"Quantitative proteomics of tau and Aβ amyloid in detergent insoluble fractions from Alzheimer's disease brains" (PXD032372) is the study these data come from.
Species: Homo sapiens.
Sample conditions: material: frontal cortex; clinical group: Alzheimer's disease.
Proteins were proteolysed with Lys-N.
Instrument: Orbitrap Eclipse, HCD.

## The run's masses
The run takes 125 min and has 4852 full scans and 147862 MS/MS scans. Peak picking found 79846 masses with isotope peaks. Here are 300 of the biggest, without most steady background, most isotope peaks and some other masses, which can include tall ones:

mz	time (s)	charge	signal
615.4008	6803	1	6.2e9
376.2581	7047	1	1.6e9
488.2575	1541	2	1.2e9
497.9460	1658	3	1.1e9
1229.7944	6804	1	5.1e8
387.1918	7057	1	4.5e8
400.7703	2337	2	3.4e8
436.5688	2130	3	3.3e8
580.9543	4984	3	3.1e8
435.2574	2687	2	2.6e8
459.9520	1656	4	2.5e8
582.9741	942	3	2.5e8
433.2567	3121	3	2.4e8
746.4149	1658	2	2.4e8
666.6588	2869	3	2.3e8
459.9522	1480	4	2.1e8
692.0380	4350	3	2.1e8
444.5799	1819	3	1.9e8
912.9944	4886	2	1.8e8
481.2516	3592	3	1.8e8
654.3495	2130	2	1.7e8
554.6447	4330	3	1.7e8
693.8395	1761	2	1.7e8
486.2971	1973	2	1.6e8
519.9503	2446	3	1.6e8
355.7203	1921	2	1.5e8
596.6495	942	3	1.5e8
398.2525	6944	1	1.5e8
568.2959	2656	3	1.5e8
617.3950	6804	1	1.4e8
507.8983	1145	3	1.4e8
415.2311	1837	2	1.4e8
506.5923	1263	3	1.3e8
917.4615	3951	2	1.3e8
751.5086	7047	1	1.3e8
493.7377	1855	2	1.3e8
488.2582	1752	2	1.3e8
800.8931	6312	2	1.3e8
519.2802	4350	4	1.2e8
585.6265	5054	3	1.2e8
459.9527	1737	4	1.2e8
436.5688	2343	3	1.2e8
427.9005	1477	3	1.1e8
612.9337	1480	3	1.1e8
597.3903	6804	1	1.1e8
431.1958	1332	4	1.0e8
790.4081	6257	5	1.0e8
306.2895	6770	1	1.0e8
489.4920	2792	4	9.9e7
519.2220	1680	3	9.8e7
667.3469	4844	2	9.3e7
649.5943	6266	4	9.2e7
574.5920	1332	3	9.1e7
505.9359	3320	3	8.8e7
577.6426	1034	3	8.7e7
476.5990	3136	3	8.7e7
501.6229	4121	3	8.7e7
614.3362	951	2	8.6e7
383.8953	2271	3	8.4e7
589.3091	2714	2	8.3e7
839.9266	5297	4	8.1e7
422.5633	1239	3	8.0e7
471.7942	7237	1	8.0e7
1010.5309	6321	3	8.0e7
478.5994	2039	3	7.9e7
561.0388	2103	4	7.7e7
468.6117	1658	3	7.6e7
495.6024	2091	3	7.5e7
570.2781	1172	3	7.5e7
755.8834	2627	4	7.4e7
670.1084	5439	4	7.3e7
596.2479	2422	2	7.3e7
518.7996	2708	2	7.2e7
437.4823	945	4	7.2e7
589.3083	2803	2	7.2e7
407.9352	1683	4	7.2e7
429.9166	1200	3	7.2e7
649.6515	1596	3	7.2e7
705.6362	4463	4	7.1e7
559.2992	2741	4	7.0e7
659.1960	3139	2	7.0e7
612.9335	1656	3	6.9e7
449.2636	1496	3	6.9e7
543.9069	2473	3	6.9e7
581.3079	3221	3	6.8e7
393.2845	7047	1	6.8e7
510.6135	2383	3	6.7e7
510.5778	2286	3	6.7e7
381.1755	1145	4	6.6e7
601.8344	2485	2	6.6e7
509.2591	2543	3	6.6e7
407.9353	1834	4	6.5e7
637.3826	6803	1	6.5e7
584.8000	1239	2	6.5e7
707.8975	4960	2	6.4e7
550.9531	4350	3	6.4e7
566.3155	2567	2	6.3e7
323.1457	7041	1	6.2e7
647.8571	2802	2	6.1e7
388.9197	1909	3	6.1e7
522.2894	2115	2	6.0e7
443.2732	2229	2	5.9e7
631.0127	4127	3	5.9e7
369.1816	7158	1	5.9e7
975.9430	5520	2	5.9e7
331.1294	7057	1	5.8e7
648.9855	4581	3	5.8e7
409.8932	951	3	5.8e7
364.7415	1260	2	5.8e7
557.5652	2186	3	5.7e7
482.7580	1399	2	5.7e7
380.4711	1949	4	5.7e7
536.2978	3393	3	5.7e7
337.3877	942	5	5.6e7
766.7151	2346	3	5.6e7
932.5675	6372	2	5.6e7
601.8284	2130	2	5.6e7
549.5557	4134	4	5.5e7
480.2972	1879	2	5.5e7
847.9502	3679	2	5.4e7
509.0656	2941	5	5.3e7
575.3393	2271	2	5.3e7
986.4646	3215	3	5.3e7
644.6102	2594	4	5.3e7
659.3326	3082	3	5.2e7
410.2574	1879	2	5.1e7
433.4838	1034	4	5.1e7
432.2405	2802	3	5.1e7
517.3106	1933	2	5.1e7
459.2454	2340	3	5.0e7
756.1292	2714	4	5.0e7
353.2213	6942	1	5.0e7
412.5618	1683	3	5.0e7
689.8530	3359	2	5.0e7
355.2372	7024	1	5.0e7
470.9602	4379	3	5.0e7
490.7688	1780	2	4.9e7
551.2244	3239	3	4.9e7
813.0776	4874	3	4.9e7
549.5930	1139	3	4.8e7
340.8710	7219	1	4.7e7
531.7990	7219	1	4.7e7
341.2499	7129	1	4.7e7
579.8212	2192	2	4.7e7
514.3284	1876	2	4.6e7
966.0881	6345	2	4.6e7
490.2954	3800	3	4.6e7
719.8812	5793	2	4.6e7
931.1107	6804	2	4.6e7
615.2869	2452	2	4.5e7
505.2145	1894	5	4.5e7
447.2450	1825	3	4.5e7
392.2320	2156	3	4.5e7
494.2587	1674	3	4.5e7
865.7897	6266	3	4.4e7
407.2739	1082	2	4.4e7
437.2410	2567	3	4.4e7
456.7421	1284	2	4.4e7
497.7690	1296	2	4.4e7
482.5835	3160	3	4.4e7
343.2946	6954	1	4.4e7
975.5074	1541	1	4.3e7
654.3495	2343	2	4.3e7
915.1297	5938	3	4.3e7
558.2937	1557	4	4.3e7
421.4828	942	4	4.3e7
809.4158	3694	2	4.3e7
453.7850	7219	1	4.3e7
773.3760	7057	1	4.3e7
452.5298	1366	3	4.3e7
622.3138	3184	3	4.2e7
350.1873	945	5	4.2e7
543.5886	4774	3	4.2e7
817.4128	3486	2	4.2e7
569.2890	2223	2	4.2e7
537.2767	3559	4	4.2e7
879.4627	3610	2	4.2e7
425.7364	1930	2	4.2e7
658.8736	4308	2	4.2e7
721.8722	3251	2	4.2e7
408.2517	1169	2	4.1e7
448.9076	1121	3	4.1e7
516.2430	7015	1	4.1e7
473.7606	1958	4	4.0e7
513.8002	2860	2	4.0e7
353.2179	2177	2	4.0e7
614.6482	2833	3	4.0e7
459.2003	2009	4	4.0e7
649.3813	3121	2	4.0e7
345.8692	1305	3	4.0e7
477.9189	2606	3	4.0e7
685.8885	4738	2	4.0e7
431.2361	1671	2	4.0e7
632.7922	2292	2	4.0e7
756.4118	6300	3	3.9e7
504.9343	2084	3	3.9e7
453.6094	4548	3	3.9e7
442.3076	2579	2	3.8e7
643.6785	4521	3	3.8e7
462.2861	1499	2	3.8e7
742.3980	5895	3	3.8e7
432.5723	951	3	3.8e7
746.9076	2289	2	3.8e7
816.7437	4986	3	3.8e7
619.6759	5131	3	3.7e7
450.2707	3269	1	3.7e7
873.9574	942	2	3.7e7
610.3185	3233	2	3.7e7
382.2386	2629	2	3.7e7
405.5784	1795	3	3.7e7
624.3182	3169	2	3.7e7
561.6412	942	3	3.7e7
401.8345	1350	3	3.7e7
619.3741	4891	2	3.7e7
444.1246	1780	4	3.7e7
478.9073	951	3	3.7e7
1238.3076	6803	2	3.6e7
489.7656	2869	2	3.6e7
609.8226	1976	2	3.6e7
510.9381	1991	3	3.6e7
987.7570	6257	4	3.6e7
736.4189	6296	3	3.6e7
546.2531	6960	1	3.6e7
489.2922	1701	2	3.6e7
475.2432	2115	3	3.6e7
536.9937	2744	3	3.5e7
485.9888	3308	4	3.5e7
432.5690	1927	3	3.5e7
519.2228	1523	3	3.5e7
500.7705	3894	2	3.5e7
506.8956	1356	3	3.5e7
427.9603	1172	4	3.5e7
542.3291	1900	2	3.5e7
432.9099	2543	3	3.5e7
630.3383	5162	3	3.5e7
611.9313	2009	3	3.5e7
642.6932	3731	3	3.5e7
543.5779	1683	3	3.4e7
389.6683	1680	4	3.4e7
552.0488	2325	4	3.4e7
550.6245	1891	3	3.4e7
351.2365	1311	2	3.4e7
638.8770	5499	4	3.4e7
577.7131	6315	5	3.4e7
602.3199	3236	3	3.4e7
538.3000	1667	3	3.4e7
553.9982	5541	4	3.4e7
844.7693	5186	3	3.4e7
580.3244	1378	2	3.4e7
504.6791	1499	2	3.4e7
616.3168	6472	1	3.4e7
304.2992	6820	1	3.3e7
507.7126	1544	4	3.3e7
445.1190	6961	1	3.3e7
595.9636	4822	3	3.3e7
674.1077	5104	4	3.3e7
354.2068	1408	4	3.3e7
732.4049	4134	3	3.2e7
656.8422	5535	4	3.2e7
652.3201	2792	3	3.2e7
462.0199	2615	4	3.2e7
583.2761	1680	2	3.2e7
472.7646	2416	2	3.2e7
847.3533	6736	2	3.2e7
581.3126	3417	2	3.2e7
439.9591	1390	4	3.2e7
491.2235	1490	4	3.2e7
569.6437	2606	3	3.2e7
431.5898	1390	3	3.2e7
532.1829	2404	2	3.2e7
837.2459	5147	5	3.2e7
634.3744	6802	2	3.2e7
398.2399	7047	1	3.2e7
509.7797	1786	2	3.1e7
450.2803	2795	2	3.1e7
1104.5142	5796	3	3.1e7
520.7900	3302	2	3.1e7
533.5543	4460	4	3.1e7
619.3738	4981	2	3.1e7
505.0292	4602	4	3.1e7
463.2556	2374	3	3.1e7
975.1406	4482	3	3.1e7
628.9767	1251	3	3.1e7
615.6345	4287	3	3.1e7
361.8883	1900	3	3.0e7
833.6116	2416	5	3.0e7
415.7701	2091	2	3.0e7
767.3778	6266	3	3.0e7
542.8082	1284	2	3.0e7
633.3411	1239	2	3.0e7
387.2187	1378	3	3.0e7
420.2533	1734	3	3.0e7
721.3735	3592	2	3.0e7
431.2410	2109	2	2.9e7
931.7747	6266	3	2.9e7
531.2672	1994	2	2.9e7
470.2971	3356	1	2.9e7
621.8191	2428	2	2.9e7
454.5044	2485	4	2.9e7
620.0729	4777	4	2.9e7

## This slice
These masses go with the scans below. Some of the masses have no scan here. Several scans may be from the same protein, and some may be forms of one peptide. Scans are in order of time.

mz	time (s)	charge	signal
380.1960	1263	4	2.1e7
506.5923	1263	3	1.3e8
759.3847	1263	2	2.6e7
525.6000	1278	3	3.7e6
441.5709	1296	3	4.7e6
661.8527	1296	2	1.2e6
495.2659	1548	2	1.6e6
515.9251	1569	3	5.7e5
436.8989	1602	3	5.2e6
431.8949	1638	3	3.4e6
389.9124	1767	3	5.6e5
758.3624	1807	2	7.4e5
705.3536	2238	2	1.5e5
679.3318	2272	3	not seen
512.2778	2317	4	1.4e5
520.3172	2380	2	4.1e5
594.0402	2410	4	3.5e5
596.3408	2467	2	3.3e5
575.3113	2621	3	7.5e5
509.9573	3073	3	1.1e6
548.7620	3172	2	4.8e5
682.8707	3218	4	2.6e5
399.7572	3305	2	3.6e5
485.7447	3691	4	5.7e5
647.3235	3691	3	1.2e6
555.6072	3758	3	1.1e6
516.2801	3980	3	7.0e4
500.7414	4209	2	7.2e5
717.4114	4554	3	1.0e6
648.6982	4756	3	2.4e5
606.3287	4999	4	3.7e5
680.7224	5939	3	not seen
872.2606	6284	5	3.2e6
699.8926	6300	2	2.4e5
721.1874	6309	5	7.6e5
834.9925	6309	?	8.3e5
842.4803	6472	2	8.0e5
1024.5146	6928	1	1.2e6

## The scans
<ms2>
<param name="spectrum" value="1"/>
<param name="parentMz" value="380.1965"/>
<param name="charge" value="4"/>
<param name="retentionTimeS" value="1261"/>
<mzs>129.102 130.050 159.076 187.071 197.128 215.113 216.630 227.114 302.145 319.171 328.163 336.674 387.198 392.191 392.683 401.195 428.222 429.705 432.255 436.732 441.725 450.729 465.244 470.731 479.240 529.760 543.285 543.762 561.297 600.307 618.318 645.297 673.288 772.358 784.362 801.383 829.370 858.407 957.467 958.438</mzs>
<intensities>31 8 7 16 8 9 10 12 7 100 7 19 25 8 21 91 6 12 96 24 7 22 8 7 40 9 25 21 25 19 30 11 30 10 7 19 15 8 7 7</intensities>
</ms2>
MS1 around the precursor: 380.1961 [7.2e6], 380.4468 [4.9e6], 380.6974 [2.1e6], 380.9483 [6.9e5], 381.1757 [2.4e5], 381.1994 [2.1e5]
Top candidate: KGGSRGEEVGELSRG
Probability correct: 90%
Source protein: 2',3'-cyclic-nucleotide 3'-phosphodiesterase (CNP, P09543)
Peak labels: 159.076 = int(GE-CO), 187.071 = int(GE), 215.113 = y2-NH3, 216.630 = y4^2, 302.145 = y3-NH3, 319.171 = y3, 328.163 = b7-NH3^2, 336.674 = b7^2, 392.191 = b8-H2O^2, 392.683 = b8-NH3^2, 401.195 = b8^2, 432.255 = y4, 441.725 = b9-H2O^2, 450.729 = b9^2, 470.731 = b10-NH3^2, 479.240 = b10^2, 543.285 = y5-H2O, 543.762 = b11^2, 561.297 = y5, 600.307 = b12^2, 618.318 = y6, 784.362 = b8-NH3, 801.383 = b8, 957.467 = b10, 958.438 = y9-NH3

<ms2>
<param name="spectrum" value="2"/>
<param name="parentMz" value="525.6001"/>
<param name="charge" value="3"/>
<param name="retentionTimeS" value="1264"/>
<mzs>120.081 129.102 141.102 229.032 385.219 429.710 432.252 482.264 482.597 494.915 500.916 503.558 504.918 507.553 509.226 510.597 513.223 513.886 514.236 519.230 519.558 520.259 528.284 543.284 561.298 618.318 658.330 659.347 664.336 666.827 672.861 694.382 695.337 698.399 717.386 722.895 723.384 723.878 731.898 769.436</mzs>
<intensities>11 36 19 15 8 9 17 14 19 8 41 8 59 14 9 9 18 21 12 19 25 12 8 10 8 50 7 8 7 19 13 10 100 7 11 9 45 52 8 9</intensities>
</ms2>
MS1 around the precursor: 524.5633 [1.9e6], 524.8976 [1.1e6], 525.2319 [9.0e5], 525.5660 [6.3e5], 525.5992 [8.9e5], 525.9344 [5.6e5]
Top candidate: (+57.02)-KGGSRGEEVGELSRG
Probability correct: 25%
Runners-up: KGGSRGE(+57.02)EVGELSRG 5%; KGGSRGEE(+57.02)VGELSRG 5%; something else 65%
Source protein: 2',3'-cyclic-nucleotide 3'-phosphodiesterase (CNP, P09543), if the peptide is right
Peak labels for the leading candidate: 429.710 = b8^2, 432.252 = y4, 543.284 = y5-H2O, 561.298 = y5, 618.318 = y6, 666.827 = y13^2, 695.337 = y14^2, 717.386 = y7

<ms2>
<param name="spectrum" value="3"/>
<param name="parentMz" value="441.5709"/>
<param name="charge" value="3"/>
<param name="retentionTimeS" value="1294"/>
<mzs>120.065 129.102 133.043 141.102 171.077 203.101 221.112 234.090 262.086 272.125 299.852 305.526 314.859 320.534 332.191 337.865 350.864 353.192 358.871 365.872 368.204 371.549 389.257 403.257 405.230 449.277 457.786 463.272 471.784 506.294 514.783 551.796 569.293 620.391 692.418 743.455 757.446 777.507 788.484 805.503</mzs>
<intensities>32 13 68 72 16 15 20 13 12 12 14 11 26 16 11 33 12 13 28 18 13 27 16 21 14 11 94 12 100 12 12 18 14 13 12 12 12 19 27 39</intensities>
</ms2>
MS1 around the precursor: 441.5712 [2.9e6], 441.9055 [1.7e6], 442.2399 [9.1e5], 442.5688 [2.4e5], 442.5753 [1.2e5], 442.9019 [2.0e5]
Top candidate: GKRPPGVLHC(+57.02)TT
Probability correct: 90%
Peak labels: 120.065 = y1, 133.043 = Imm-C(cam), 203.101 = y2-H2O, 221.112 = y2, 403.257 = b8^2, 463.272 = b9-NH3^2, 471.784 = b9^2, 551.796 = b10^2, 569.293 = y10^2, 692.418 = b7, 777.507 = a8, 805.503 = b8

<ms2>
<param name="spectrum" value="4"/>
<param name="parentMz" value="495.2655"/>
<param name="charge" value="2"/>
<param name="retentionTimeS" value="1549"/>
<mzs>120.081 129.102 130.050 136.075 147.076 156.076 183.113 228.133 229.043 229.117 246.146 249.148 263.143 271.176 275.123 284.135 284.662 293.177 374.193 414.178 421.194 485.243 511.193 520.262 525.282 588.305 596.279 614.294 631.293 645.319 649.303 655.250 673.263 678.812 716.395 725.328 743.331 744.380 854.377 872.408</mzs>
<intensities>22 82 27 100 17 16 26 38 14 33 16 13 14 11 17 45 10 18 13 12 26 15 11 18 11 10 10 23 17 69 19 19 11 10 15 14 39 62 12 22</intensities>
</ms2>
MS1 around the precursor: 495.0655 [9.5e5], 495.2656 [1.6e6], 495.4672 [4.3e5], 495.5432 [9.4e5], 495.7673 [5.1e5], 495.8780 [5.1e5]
Top candidate: KAATSEGVQV
Probability correct: 90%
Source protein: Methyl-CpG-binding protein 2 (MECP2, P51608)
Peak labels: 183.113 = b2-NH3, 228.133 = y2-H2O, 229.117 = y2-NH3, 246.146 = y2, 271.176 = b3, 588.305 = b6, 645.319 = b7, 716.395 = a8, 744.380 = b8

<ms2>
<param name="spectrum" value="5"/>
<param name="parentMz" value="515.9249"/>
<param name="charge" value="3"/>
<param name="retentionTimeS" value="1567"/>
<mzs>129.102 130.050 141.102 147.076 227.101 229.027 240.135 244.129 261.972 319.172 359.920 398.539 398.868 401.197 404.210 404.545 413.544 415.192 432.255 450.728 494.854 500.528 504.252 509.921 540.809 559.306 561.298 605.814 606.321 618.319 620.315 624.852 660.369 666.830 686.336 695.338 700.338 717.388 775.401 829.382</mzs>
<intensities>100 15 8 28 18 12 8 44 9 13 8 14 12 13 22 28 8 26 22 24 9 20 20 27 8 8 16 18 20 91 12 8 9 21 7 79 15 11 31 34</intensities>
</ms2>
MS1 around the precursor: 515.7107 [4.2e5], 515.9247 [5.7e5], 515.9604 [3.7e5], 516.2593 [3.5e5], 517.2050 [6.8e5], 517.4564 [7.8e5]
Relative to scan 1, this peptide measures about 28.00 Da heavier. Shared peaks include scan 1's y3, y4, y5 and y6. Moved by the same mass, divided by the ion's charge: scan 1's b8 to 829.382, b8^2 to 415.192.
Top candidate: (+27.99)-KGGSRGEEVGELSRG
Probability correct: 90%
Source protein: 2',3'-cyclic-nucleotide 3'-phosphodiesterase (CNP, P09543)
Peak labels: 129.102 = a1, 319.172 = y3, 415.192 = b8^2, 432.255 = y4, 509.921 = precursor-H2O^3, 561.298 = y5, 618.319 = y6, 666.830 = y13^2, 686.336 = y14-H2O^2, 695.338 = y14^2, 700.338 = b7, 717.388 = y7, 829.382 = b8

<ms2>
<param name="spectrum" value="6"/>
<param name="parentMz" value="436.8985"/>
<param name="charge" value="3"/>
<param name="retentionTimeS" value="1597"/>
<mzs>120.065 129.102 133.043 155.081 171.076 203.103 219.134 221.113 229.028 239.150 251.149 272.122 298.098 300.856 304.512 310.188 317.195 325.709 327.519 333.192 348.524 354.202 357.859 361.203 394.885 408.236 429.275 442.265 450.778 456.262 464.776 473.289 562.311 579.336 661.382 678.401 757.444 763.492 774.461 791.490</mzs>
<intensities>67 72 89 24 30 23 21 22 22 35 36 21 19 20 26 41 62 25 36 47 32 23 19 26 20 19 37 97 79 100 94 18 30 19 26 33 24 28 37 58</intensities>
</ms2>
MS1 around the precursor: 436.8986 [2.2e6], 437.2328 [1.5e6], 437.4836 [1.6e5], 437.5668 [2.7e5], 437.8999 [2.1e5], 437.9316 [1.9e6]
Top candidate: (+43.01)-KRPPGVLHC(+57.02)TT
Probability correct: 50%
Runners-up: K(+43.01)RPPGVLHC(+57.02)TT 5%; something else 45%
Source protein: 2',3'-cyclic-nucleotide 3'-phosphodiesterase (CNP, P09543), if the peptide is right
Peak labels for the leading candidate: 120.065 = y1, 133.043 = Imm-C(cam), 203.103 = y2-H2O, 221.113 = y2, 408.236 = b3-NH3, 456.262 = b8-NH3^2, 464.776 = b8^2, 562.311 = b5-NH3, 579.336 = b5, 661.382 = b6-NH3, 678.401 = b6, 763.492 = a7, 774.461 = b7-NH3, 791.490 = b7

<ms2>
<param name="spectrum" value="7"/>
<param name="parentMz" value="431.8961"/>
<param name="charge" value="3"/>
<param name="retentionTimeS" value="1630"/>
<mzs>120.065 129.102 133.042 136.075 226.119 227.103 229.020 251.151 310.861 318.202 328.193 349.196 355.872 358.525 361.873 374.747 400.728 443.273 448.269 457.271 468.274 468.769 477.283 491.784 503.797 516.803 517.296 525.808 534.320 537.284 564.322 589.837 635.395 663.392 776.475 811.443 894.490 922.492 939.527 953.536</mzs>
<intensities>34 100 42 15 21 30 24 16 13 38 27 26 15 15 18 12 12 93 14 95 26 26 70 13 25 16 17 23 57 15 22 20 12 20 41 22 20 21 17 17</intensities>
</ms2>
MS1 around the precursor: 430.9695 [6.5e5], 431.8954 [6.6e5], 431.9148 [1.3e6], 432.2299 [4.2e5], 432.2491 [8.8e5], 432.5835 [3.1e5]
Top candidate: unassigned

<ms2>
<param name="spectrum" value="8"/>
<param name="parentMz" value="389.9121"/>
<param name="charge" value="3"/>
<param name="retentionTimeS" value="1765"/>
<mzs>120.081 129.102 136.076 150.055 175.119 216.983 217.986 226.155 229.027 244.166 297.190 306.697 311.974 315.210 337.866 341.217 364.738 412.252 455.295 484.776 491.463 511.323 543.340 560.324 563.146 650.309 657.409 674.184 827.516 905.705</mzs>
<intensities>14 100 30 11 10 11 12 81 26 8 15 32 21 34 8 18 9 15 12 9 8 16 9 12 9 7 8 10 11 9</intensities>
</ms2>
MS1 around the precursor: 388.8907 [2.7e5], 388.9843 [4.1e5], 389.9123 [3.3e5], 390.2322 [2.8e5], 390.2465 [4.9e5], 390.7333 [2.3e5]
Top candidate: KKFGPVVAPKP
Probability correct: 99%
Source protein: Zyxin (ZYX, Q15942)
Peak labels: 120.081 = Imm-F, 129.102 = b2^2, 226.155 = y2-H2O, 244.166 = y2, 297.190 = y6-NH3^2, 341.217 = y3, 412.252 = y4, 511.323 = y5, 657.409 = b6, 827.516 = b8

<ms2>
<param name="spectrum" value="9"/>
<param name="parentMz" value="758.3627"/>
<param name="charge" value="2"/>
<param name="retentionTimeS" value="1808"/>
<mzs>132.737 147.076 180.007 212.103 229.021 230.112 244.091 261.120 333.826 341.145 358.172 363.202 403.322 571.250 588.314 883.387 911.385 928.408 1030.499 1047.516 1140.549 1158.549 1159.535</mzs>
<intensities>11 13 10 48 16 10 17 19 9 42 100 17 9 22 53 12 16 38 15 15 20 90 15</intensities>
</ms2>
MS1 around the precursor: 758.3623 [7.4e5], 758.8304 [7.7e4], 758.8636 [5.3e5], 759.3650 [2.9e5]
Top candidate: KFSPGAPGGSGSQPNQ
Probability correct: 90%
Source protein: Zyxin (ZYX, Q15942)
Peak labels: 147.076 = y1, 212.103 = int(PN), 244.091 = y2-NH3, 261.120 = y2, 341.145 = y3-NH3, 358.172 = y3, 363.202 = b3, 588.314 = b6, 911.385 = y10-NH3, 928.408 = y10, 1030.499 = b12, 1140.549 = b13-H2O, 1158.549 = b13

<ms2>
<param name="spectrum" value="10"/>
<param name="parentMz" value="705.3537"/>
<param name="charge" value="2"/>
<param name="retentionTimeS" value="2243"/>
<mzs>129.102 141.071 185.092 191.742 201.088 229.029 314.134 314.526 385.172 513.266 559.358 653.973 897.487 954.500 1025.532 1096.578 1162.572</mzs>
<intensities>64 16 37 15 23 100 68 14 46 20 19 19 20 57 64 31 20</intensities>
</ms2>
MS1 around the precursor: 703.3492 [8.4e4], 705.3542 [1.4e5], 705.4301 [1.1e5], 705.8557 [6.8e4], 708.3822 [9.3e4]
Top candidate: (+42.01)-AAEAAGGKYRSTVS
Probability correct: 90%
Source protein: Exocyst complex component 4 (EXOC4, Q96A65)
Peak labels: 185.092 = b2, 201.088 = int(AE), 314.134 = b3, 385.172 = b4, 513.266 = y10^2, 897.487 = y8, 954.500 = y9, 1025.532 = y10, 1096.578 = y11

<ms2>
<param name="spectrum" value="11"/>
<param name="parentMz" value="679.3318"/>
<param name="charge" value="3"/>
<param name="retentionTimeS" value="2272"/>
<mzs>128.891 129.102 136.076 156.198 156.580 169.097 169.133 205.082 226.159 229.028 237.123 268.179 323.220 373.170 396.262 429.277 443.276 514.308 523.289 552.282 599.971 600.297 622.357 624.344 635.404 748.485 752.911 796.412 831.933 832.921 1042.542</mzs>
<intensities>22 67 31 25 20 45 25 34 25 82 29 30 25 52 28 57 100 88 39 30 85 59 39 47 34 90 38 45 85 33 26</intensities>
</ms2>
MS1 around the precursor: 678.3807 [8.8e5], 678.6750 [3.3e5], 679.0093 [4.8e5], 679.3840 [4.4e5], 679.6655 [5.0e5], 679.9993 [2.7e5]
Top candidate: KRPPGVLHC(+57.02)TTKFC(+57.02)DYG
Probability correct: 90%
Source protein: 2',3'-cyclic-nucleotide 3'-phosphodiesterase (CNP, P09543)
Peak labels: 136.076 = Imm-Y, 268.179 = b2-NH3, 443.276 = b8^2, 523.289 = b9^2, 624.344 = b11^2, 635.404 = b6, 748.485 = b7, 752.911 = b13-H2O^2, 832.921 = b14-H2O^2

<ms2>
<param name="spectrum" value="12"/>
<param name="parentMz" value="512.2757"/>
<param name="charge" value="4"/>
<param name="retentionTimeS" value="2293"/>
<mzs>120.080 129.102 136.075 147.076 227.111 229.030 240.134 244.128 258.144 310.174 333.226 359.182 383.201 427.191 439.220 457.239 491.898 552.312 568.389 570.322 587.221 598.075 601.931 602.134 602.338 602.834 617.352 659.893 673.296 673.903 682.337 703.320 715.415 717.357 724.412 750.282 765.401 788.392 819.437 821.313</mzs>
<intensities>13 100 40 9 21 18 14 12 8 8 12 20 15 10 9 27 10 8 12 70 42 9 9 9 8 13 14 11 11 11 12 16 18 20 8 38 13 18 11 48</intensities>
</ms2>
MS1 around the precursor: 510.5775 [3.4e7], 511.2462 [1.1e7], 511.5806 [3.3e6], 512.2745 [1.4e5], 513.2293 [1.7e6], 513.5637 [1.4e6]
Top candidate: KEPAKTQPAVATAATAAEKY
Probability correct: 60%
Runners-up: something else 40%
Source protein: Methyl-CpG-binding protein 2 (MECP2, P51608), if the peptide is right
Peak labels: 136.075 = Imm-Y, 147.076 = y2-NH3^2, 240.134 = b2-H2O, 258.144 = b2, 310.174 = y2, 439.220 = y3, 552.312 = b11-H2O^2, 602.834 = b12-H2O^2, 682.337 = y6, 724.412 = b15-H2O^2
Probably co-isolated: KAAADLM(+15.99)AYC(+57.02)EAHA/3 at m/z 513.23, with 427.191 = y4, 457.239 = b5, 570.322 = b6, 587.221 = y5, 717.357 = b7, 788.392 = b8

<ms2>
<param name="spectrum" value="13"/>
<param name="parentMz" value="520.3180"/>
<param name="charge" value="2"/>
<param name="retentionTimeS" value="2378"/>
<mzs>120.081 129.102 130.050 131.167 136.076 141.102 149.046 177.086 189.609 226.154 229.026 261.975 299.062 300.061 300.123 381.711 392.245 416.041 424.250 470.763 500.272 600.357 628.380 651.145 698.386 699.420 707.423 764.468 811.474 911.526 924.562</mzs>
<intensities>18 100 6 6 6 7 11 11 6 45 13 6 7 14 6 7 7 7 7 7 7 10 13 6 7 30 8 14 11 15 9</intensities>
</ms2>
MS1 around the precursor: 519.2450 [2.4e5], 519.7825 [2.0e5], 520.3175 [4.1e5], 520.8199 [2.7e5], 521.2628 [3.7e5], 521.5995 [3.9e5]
Top candidate: KFGPVVAPKP
Probability correct: 99%
Source protein: Zyxin (ZYX, Q15942)
Peak labels: 120.081 = Imm-F, 226.154 = y2-H2O, 628.380 = b6, 699.420 = b7, 764.468 = y8, 911.526 = y9, 924.562 = b9

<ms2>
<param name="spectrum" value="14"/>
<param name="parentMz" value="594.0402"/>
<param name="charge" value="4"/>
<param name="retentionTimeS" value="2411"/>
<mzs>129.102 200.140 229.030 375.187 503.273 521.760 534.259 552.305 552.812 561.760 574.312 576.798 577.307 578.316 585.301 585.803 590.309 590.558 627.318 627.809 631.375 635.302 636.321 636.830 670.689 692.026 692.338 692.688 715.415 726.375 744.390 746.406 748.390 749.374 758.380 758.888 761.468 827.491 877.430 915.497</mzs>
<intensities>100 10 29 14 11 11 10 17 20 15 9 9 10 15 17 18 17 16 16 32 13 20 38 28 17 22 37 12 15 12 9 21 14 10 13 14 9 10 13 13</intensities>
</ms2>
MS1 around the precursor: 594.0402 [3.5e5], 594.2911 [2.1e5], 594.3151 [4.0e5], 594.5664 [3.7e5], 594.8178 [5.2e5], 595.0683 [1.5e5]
Top candidate: KKAIEDEGGNPDEIEITSEGNK
Probability correct: 90%
Source protein: Scaffold attachment factor B1 (SAFB, Q15424)
Peak labels: 129.102 = b2^2, 521.760 = b10^2, 534.259 = y5, 627.809 = b12^2, 635.302 = y6, 748.390 = y7, 877.430 = y8

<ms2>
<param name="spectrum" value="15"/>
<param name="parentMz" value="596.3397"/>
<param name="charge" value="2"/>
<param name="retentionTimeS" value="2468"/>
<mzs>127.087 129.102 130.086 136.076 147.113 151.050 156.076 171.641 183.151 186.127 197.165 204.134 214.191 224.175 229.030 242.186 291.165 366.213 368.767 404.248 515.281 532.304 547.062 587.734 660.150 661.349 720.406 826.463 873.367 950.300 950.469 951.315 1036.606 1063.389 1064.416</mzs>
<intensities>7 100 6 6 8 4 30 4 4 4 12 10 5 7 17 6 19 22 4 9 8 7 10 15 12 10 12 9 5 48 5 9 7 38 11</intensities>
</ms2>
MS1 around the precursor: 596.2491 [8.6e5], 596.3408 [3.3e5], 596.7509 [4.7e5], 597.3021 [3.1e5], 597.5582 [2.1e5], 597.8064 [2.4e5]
Top candidate: KLTEPASVPIH
Probability correct: 90%
Source protein: Rab3 GTPase-activating protein catalytic subunit (RAB3GAP1, Q15042)
Peak labels: 156.076 = y1, 214.191 = a2, 224.175 = b2-H2O, 242.186 = b2, 366.213 = y3, 720.406 = y7, 826.463 = b8, 1036.606 = b10

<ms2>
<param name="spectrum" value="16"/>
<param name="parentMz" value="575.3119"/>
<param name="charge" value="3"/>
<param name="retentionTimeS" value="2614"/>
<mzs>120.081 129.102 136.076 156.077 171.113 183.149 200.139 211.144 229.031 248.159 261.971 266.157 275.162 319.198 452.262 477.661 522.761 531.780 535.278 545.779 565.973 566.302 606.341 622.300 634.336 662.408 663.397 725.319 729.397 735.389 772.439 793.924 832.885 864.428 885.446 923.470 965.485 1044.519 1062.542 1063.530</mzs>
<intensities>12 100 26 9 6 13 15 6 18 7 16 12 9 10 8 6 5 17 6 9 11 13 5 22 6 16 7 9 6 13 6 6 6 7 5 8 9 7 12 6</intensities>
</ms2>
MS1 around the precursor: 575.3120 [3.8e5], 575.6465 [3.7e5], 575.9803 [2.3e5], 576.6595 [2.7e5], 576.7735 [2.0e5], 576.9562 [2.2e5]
Top candidate: KHSVPLPTELSSEAKT
Probability correct: 99%
Source protein: MICOS complex subunit MIC27 (APOOL, Q6UXV4)
Peak labels: 248.159 = y2, 266.157 = b2, 275.162 = b5^2, 319.198 = y3, 452.262 = b4, 522.761 = y10-H2O^2, 531.780 = y10^2, 535.278 = y5, 622.300 = y6, 662.408 = b6, 735.389 = y7, 793.924 = b15-H2O^2, 864.428 = y8, 965.485 = y9, 1044.519 = y10-H2O, 1062.542 = y10

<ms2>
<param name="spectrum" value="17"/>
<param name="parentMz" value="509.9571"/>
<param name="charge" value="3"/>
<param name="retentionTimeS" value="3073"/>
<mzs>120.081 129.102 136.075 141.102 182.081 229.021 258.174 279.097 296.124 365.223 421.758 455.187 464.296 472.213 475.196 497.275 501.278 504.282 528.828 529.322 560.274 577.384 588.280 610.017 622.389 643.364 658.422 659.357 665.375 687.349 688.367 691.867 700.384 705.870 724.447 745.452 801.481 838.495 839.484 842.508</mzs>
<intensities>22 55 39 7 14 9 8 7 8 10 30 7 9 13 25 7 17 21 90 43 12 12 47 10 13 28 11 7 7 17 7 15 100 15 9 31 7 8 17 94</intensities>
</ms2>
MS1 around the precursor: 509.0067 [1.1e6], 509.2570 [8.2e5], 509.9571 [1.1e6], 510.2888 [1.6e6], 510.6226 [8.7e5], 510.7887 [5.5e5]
Top candidate: KNNDVRLELSRLA
Probability correct: 90%
Source protein: Neurexin-1 (NRXN1, Q9ULB1)
Peak labels: 455.187 = b4-NH3, 472.213 = b4, 504.282 = precursor-NH3^3, 528.828 = y9^2, 643.364 = y11^2, 691.867 = y12-NH3^2, 700.384 = y12^2, 801.481 = y7

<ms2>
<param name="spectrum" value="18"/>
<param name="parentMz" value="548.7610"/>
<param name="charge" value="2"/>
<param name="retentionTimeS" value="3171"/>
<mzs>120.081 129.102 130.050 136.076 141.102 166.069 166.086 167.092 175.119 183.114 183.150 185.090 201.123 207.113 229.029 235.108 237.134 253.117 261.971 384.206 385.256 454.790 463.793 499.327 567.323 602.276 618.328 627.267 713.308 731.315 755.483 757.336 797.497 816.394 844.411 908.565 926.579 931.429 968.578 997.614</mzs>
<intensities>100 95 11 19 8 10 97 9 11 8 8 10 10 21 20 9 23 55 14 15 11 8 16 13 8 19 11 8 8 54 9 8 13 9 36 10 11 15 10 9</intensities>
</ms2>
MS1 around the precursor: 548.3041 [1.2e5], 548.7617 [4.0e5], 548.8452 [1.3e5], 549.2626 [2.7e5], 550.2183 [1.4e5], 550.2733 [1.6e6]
Top candidate: KATADDELSF
Probability correct: 80%
Runners-up: KDKDDELSF 5%
Source protein: Growth factor receptor-bound protein 2 (GRB2, P62993), if the peptide is right
Peak labels for the leading candidate: 120.081 = Imm-F, 166.086 = y1, 183.114 = b2-NH3, 201.123 = int(LS), 235.108 = y2-H2O, 253.117 = y2, 602.276 = b6, 713.308 = b7-H2O, 731.315 = b7, 844.411 = b8, 931.429 = b9

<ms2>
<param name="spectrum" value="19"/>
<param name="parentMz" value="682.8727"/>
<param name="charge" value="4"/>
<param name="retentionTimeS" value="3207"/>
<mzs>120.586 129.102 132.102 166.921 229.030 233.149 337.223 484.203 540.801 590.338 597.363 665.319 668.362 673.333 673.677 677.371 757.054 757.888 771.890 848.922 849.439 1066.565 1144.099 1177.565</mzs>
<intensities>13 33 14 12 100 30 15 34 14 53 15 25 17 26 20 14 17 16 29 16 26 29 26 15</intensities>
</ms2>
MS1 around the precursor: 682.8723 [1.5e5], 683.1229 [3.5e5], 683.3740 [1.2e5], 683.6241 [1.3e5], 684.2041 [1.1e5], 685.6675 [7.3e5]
Top candidate: KQHPVPPPAQNQNQVRSPGAPGPLTL
Probability correct: 60%
Runners-up: something else 40%
Source protein: Zyxin (ZYX, Q15942), if the peptide is right
Peak labels: 132.102 = y1, 233.149 = y2, 540.801 = b10^2, 590.338 = b5, 597.363 = y6, 1066.565 = b20^2

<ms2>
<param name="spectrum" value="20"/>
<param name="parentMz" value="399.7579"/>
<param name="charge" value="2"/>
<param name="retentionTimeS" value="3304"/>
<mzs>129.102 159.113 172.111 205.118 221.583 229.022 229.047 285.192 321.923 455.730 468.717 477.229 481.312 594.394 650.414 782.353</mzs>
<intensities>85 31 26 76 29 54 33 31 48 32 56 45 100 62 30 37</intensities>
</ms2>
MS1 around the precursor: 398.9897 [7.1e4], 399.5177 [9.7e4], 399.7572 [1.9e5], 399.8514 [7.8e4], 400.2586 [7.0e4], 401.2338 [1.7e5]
Top candidate: KGVPVISV
Probability correct: 90%
Source protein: Scaffold attachment factor B1 (SAFB, Q15424)
Peak labels: 205.118 = y2, 285.192 = b3, 481.312 = b5, 594.394 = b6

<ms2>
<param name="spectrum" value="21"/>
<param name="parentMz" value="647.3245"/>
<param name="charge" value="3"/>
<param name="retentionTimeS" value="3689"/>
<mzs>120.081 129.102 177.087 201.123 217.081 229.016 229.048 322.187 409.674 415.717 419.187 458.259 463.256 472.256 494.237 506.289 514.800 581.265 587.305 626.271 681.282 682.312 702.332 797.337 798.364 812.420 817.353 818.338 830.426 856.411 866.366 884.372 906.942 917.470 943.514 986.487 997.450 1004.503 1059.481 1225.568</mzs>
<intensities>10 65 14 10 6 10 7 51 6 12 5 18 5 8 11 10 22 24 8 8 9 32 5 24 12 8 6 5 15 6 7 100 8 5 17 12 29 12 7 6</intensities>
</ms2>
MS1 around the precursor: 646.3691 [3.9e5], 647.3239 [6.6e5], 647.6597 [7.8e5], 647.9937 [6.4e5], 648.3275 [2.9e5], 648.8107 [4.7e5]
Top candidate: KTDLEKDIISDTSGDFR
Probability correct: 99%
Source protein: Annexin A2 (ANXA2, P07355) (or a close relative)
Peak labels: 120.081 = Imm-F, 201.123 = int(IS), 217.081 = int(TD), 322.187 = y2, 415.717 = b7^2, 458.259 = b4, 463.256 = b8-H2O^2, 472.256 = b8^2, 494.237 = y4, 581.265 = y5, 587.305 = b5, 682.312 = y6, 797.337 = y7, 812.420 = b7-H2O, 830.426 = b7, 866.366 = y8-H2O, 884.372 = y8, 943.514 = b8, 997.450 = y9, 1225.568 = y11

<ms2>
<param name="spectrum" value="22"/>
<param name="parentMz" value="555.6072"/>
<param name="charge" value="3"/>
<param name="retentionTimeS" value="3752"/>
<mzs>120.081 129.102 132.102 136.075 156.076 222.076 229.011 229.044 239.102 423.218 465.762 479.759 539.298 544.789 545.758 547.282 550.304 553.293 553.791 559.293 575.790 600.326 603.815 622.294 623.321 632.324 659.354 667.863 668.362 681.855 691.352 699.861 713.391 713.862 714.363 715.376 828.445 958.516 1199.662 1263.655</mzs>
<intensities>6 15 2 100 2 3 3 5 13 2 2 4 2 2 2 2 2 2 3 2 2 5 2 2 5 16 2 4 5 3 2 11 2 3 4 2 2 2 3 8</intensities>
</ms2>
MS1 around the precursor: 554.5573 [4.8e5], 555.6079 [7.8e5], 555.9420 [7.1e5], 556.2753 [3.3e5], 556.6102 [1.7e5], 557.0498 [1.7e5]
Top candidate: KNM(+15.99)EVRAIFTGYYG
Probability correct: 90%
Source protein: 2',3'-cyclic-nucleotide 3'-phosphodiesterase (CNP, P09543)
Peak labels: 120.081 = Imm-F, 136.075 = Imm-Y, 239.102 = y2, 423.218 = b7^2, 479.759 = b8^2, 544.789 = b9-NH3^2, 553.293 = b9^2, 603.815 = b10^2, 623.321 = b11-H2O^2, 632.324 = b11^2, 713.862 = b12^2, 714.363 = b12^2 iso1, 958.516 = b8, 1263.655 = b11

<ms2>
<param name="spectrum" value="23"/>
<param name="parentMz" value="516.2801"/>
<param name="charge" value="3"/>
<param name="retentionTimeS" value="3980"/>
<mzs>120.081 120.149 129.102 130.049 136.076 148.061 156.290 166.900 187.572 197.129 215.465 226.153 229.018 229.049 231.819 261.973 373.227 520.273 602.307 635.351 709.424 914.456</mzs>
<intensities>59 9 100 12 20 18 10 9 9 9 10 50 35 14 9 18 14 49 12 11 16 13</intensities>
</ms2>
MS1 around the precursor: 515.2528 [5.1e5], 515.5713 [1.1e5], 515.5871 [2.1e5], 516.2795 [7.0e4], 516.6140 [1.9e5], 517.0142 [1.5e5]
Top candidate: KKWNLDELPKFE
Probability correct: 90%
Source protein: Probable ATP-dependent RNA helicase DDX5 (DDX5, P17844)
Peak labels: 120.081 = Imm-F, 129.102 = b2^2, 130.049 = y1-H2O, 148.061 = y1, 226.153 = int(PK), 520.273 = y4, 914.456 = b7

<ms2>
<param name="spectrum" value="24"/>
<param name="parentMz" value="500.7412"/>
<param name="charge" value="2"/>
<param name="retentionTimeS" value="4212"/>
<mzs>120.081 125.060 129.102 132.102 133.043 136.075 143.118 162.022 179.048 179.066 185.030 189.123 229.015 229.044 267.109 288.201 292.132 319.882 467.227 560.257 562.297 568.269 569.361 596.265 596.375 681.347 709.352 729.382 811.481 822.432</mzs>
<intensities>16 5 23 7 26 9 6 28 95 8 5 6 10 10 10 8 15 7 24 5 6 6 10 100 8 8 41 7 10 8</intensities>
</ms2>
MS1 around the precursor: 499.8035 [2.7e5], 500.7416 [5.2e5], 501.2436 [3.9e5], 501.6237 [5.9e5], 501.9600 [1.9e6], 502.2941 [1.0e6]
Top candidate: (+42.01)-STVHEILC(+57.02)
Probability correct: 99%
Source protein: Annexin A2 (ANXA2, P07355) (or a close relative)
Peak labels: 133.043 = Imm-C(cam), 179.048 = y1, 267.109 = int(HE), 292.132 = y2, 467.227 = b4, 568.269 = a5, 596.265 = b5, 709.352 = b6, 822.432 = b7

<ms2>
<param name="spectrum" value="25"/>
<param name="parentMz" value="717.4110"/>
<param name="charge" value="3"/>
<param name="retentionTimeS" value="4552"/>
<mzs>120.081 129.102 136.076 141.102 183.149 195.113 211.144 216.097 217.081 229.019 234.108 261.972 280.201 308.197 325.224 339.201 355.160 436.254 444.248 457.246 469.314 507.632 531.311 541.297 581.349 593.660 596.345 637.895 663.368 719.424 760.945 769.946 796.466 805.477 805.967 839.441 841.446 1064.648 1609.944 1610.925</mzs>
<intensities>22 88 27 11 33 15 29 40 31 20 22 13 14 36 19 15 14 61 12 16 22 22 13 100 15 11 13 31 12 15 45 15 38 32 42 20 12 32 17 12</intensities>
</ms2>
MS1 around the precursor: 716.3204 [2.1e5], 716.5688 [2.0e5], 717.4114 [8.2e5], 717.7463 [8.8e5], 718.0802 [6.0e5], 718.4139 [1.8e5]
Top candidate: KQLVKPEQLPIYTAPPLQS
Probability correct: 99%
Source protein: MICOS complex subunit MIC27 (APOOL, Q6UXV4)
Peak labels: 120.081 = b2-H2O^2, 136.076 = Imm-Y, 183.149 = int(LP-CO), 195.113 = int(PP), 211.144 = int(LP), 216.097 = y2-H2O, 217.081 = y2-NH3, 234.108 = y2, 308.197 = int(PPL), 325.224 = int(VKP), 339.201 = int(QLP), 355.160 = int(PEQ), 436.254 = int(PPLQ), 444.248 = y4, 469.314 = b4, 541.297 = y5, 581.349 = b10^2, 637.895 = b11^2, 719.424 = b12^2, 760.945 = b13-H2O^2, 769.946 = b13^2, 796.466 = b14-H2O^2, 805.477 = b14^2, 841.446 = y15^2, 1064.648 = b9, 1609.944 = b14

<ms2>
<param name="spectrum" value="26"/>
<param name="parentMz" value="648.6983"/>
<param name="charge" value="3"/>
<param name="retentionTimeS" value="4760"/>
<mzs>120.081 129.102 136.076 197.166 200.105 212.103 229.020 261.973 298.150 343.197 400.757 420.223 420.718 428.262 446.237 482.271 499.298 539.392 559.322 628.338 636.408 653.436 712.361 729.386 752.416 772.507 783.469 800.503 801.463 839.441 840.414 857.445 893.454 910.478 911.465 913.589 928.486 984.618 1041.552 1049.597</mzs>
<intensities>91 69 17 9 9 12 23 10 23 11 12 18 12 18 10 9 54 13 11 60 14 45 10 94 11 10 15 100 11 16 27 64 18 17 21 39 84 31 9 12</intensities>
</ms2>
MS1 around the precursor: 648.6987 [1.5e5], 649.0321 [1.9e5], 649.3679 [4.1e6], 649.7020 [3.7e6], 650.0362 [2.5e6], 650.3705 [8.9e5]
Top candidate: KKPIQEPEVPQIDVPNL
Probability correct: 30%
Runners-up: something else 70%
Source protein: RalA-binding protein 1 (RALBP1, Q15311), if the peptide is right
Peak labels: 129.102 = b2^2, 343.197 = y3, 801.463 = b14^2, 1049.597 = b9

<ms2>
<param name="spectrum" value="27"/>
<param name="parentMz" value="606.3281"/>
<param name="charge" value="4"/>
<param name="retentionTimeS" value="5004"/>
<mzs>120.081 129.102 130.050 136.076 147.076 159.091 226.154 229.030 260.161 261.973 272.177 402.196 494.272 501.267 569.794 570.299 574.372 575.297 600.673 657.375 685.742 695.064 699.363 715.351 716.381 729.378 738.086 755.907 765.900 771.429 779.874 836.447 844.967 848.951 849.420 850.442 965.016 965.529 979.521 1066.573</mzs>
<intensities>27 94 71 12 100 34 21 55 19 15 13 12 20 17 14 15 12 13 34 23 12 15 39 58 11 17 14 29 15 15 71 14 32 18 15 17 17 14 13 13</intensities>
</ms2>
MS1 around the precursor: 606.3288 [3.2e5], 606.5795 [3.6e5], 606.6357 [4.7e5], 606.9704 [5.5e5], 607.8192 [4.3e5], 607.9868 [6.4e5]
Top candidate: KGTDVPKWISIMTERSVPHLQ
Probability correct: 99%
Source protein: Annexin A2 (ANXA2, P07355) (or a close relative)
Peak labels: 130.050 = y1-NH3, 147.076 = y1, 159.091 = Imm-W, 260.161 = y2, 402.196 = b4, 494.272 = y4, 501.267 = b5, 699.363 = y12^2, 755.907 = y13^2, 848.951 = y14^2, 965.016 = b17^2, 1066.573 = y9

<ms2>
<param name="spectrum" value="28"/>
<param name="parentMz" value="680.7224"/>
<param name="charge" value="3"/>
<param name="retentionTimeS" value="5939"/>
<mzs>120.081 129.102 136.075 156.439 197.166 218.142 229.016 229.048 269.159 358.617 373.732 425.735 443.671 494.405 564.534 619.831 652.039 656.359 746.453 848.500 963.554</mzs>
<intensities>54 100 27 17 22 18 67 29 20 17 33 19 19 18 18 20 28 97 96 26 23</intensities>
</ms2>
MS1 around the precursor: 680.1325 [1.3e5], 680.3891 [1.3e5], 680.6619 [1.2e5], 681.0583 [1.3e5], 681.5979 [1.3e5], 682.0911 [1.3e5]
Top candidate: KEGDIIPPLTGATPPLIGHL with an M+1 precursor
Probability correct: 90%
Source protein: TP53-binding protein 1 (TP53BP1, Q12888)
Peak labels: 269.159 = y2, 373.732 = y7^2, 425.735 = b8^2, 656.359 = b6, 746.453 = y7, 963.554 = b9

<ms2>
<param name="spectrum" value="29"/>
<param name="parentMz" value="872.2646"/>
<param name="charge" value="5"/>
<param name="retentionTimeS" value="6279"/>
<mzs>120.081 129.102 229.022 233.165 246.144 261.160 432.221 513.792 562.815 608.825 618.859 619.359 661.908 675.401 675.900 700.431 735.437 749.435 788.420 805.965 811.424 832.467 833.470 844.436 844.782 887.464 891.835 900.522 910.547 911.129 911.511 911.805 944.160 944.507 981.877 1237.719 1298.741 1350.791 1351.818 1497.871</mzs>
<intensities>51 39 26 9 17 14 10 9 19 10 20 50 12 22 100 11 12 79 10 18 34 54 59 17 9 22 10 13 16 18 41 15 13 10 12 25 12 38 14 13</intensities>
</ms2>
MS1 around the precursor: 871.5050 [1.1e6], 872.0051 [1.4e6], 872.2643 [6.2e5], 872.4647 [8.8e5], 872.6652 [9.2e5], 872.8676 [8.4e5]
Top candidate: KLSPTDNLPRGSRAHITLGC(+57.02)AADVEAVQTGLDLLEILRQE
Probability correct: 60%
Runners-up: something else 40%
Source protein: 2',3'-cyclic-nucleotide 3'-phosphodiesterase (CNP, P09543), if the peptide is right
Peak labels: 432.221 = y3, 811.424 = b23^3, 844.436 = b24^3, 887.464 = b25^3, 900.522 = y7, 911.129 = b26^3, 944.160 = b27^3, 1298.741 = y11

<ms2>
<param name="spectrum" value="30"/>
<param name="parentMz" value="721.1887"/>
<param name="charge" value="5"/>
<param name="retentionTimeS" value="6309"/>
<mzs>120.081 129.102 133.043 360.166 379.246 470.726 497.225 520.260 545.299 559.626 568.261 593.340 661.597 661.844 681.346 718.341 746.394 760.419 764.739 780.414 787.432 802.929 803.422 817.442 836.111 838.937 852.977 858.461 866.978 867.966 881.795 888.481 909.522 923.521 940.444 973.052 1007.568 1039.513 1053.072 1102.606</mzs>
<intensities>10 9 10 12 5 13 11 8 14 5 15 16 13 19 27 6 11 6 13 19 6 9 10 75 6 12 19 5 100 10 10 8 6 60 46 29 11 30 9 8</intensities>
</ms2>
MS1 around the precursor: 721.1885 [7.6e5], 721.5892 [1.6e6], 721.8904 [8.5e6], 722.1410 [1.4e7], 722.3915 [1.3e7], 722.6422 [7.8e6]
Top candidate: LPRGSRAHITLGC(+57.02)AADVEAVQTGLDLLEILRQE
Probability correct: 60%
Runners-up: something else 40%
Source protein: 2',3'-cyclic-nucleotide 3'-phosphodiesterase (CNP, P09543), if the peptide is right
Peak labels: 133.043 = Imm-C(cam), 545.299 = y4, 559.626 = b16^3, 593.340 = b11-NH3^2, 787.432 = y6, 838.937 = b16^2, 858.461 = b8-NH3, 888.481 = b17^2

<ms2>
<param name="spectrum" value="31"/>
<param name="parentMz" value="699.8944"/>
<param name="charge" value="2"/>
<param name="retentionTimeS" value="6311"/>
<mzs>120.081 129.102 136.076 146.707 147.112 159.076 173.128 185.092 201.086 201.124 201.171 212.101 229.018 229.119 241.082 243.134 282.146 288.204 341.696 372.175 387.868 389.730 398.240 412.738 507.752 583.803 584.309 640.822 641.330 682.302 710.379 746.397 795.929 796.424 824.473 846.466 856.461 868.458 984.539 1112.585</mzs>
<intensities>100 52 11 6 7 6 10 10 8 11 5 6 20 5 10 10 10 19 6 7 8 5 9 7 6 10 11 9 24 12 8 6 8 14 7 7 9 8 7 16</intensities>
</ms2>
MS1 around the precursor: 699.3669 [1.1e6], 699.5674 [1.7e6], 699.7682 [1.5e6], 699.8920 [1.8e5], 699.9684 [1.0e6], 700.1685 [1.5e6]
Top candidate: no confident match

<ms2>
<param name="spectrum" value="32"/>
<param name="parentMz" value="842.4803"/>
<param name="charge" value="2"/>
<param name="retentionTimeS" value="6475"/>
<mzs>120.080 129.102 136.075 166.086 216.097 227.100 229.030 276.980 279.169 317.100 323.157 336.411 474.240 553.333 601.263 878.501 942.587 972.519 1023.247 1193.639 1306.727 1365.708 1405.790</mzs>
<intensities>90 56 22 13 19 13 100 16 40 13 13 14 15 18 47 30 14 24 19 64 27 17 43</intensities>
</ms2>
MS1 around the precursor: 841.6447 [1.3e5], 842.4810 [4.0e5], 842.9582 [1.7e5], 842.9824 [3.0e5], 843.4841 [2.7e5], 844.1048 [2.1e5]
Top candidate: KVLPDPEVISDLVFL
Probability correct: 90%
Source protein: Neogenin (NEO1, Q92859)
Peak labels: 120.080 = Imm-F, 227.100 = int(PE), 279.169 = y2, 553.333 = b5, 878.501 = b8, 1193.639 = b11, 1306.727 = b12, 1405.790 = b13

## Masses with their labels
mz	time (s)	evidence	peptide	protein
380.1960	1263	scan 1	KGGSRGEEVGELSRG	CNP
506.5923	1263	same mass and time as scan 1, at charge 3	KGGSRGEEVGELSRG	CNP
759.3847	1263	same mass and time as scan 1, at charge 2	KGGSRGEEVGELSRG	CNP
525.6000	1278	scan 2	(+57.02)-KGGSRGEEVGELSRG (only a guess)	CNP, if the peptide is right
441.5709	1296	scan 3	GKRPPGVLHC(+57.02)TT	-
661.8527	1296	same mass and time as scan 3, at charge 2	GKRPPGVLHC(+57.02)TT	-
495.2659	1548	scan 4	KAATSEGVQV	MECP2
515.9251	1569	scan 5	(+27.99)-KGGSRGEEVGELSRG	CNP
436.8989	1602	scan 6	(+43.01)-KRPPGVLHC(+57.02)TT (only a guess)	CNP, if the peptide is right
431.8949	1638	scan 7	unknown	-
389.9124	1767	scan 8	KKFGPVVAPKP	ZYX
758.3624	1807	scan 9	KFSPGAPGGSGSQPNQ	ZYX
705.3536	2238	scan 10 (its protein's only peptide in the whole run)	(+42.01)-AAEAAGGKYRSTVS	EXOC4 (rests on one peptide)
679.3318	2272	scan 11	KRPPGVLHC(+57.02)TTKFC(+57.02)DYG	CNP
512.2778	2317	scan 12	KEPAKTQPAVATAATAAEKY (uncertain)	MECP2, if the peptide is right
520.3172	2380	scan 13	KFGPVVAPKP	ZYX
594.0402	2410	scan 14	KKAIEDEGGNPDEIEITSEGNK	SAFB
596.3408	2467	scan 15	KLTEPASVPIH	RAB3GAP1
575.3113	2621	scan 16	KHSVPLPTELSSEAKT	APOOL
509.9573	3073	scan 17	KNNDVRLELSRLA	NRXN1
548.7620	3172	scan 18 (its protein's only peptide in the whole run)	KATADDELSF (uncertain)	GRB2, if the peptide is right (rests on one peptide)
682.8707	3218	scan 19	KQHPVPPPAQNQNQVRSPGAPGPLTL (uncertain)	ZYX, if the peptide is right
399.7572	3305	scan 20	KGVPVISV	SAFB
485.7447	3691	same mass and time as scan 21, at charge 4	KTDLEKDIISDTSGDFR	ANXA2 (or a close relative)
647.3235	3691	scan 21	KTDLEKDIISDTSGDFR	ANXA2 (or a close relative)
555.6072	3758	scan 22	KNM(+15.99)EVRAIFTGYYG	CNP
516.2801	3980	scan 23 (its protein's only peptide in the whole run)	KKWNLDELPKFE	DDX5 (rests on one peptide)
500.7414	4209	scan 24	(+42.01)-STVHEILC(+57.02)	ANXA2 (or a close relative)
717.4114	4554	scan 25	KQLVKPEQLPIYTAPPLQS	APOOL
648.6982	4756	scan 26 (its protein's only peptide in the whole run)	KKPIQEPEVPQIDVPNL (only a guess)	RALBP1, if the peptide is right (rests on one peptide)
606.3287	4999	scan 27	KGTDVPKWISIMTERSVPHLQ	ANXA2 (or a close relative)
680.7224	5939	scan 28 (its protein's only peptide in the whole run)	KEGDIIPPLTGATPPLIGHL with an M+1 precursor	TP53BP1 (rests on one peptide)
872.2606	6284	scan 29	KLSPTDNLPRGSRAHITLGC(+57.02)AADVEAVQTGLDLLEILRQE (uncertain)	CNP, if the peptide is right
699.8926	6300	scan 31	unknown	-
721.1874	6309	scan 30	LPRGSRAHITLGC(+57.02)AADVEAVQTGLDLLEILRQE (uncertain)	CNP, if the peptide is right
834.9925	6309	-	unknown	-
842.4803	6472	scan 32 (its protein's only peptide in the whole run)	KVLPDPEVISDLVFL	NEO1 (rests on one peptide)
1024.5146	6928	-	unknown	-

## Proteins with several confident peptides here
- Scans 1, 5, 11 and 22: 3 peptides of 2',3'-cyclic-nucleotide 3'-phosphodiesterase (CNP, P09543). These scans cover residues 244-260, 356-370 and 386-399 of its 421 residues. Scans 2, 6, 29 and 30 may belong here too.
- Scans 8, 9 and 13: 3 peptides of Zyxin (ZYX, Q15942). These scans cover residues 24-34 and 279-294 of its 572 residues. Scan 19 may belong here too.
- Scans 14 and 20: 2 peptides of Scaffold attachment factor B1 (SAFB, Q15424). These scans cover residues 62-83 and 570-577 of its 915 residues.
- Scans 16 and 25: 2 peptides of MICOS complex subunit MIC27 (APOOL, Q6UXV4). These scans cover residues 33-51 and 218-233 of its 268 residues.
- Scans 21, 24 and 27: 3 peptides of Annexin A2 (ANXA2, P07355). These scans cover residues 2-9, 152-168 and 206-226 of its 339 residues. Each could also come from a close relative.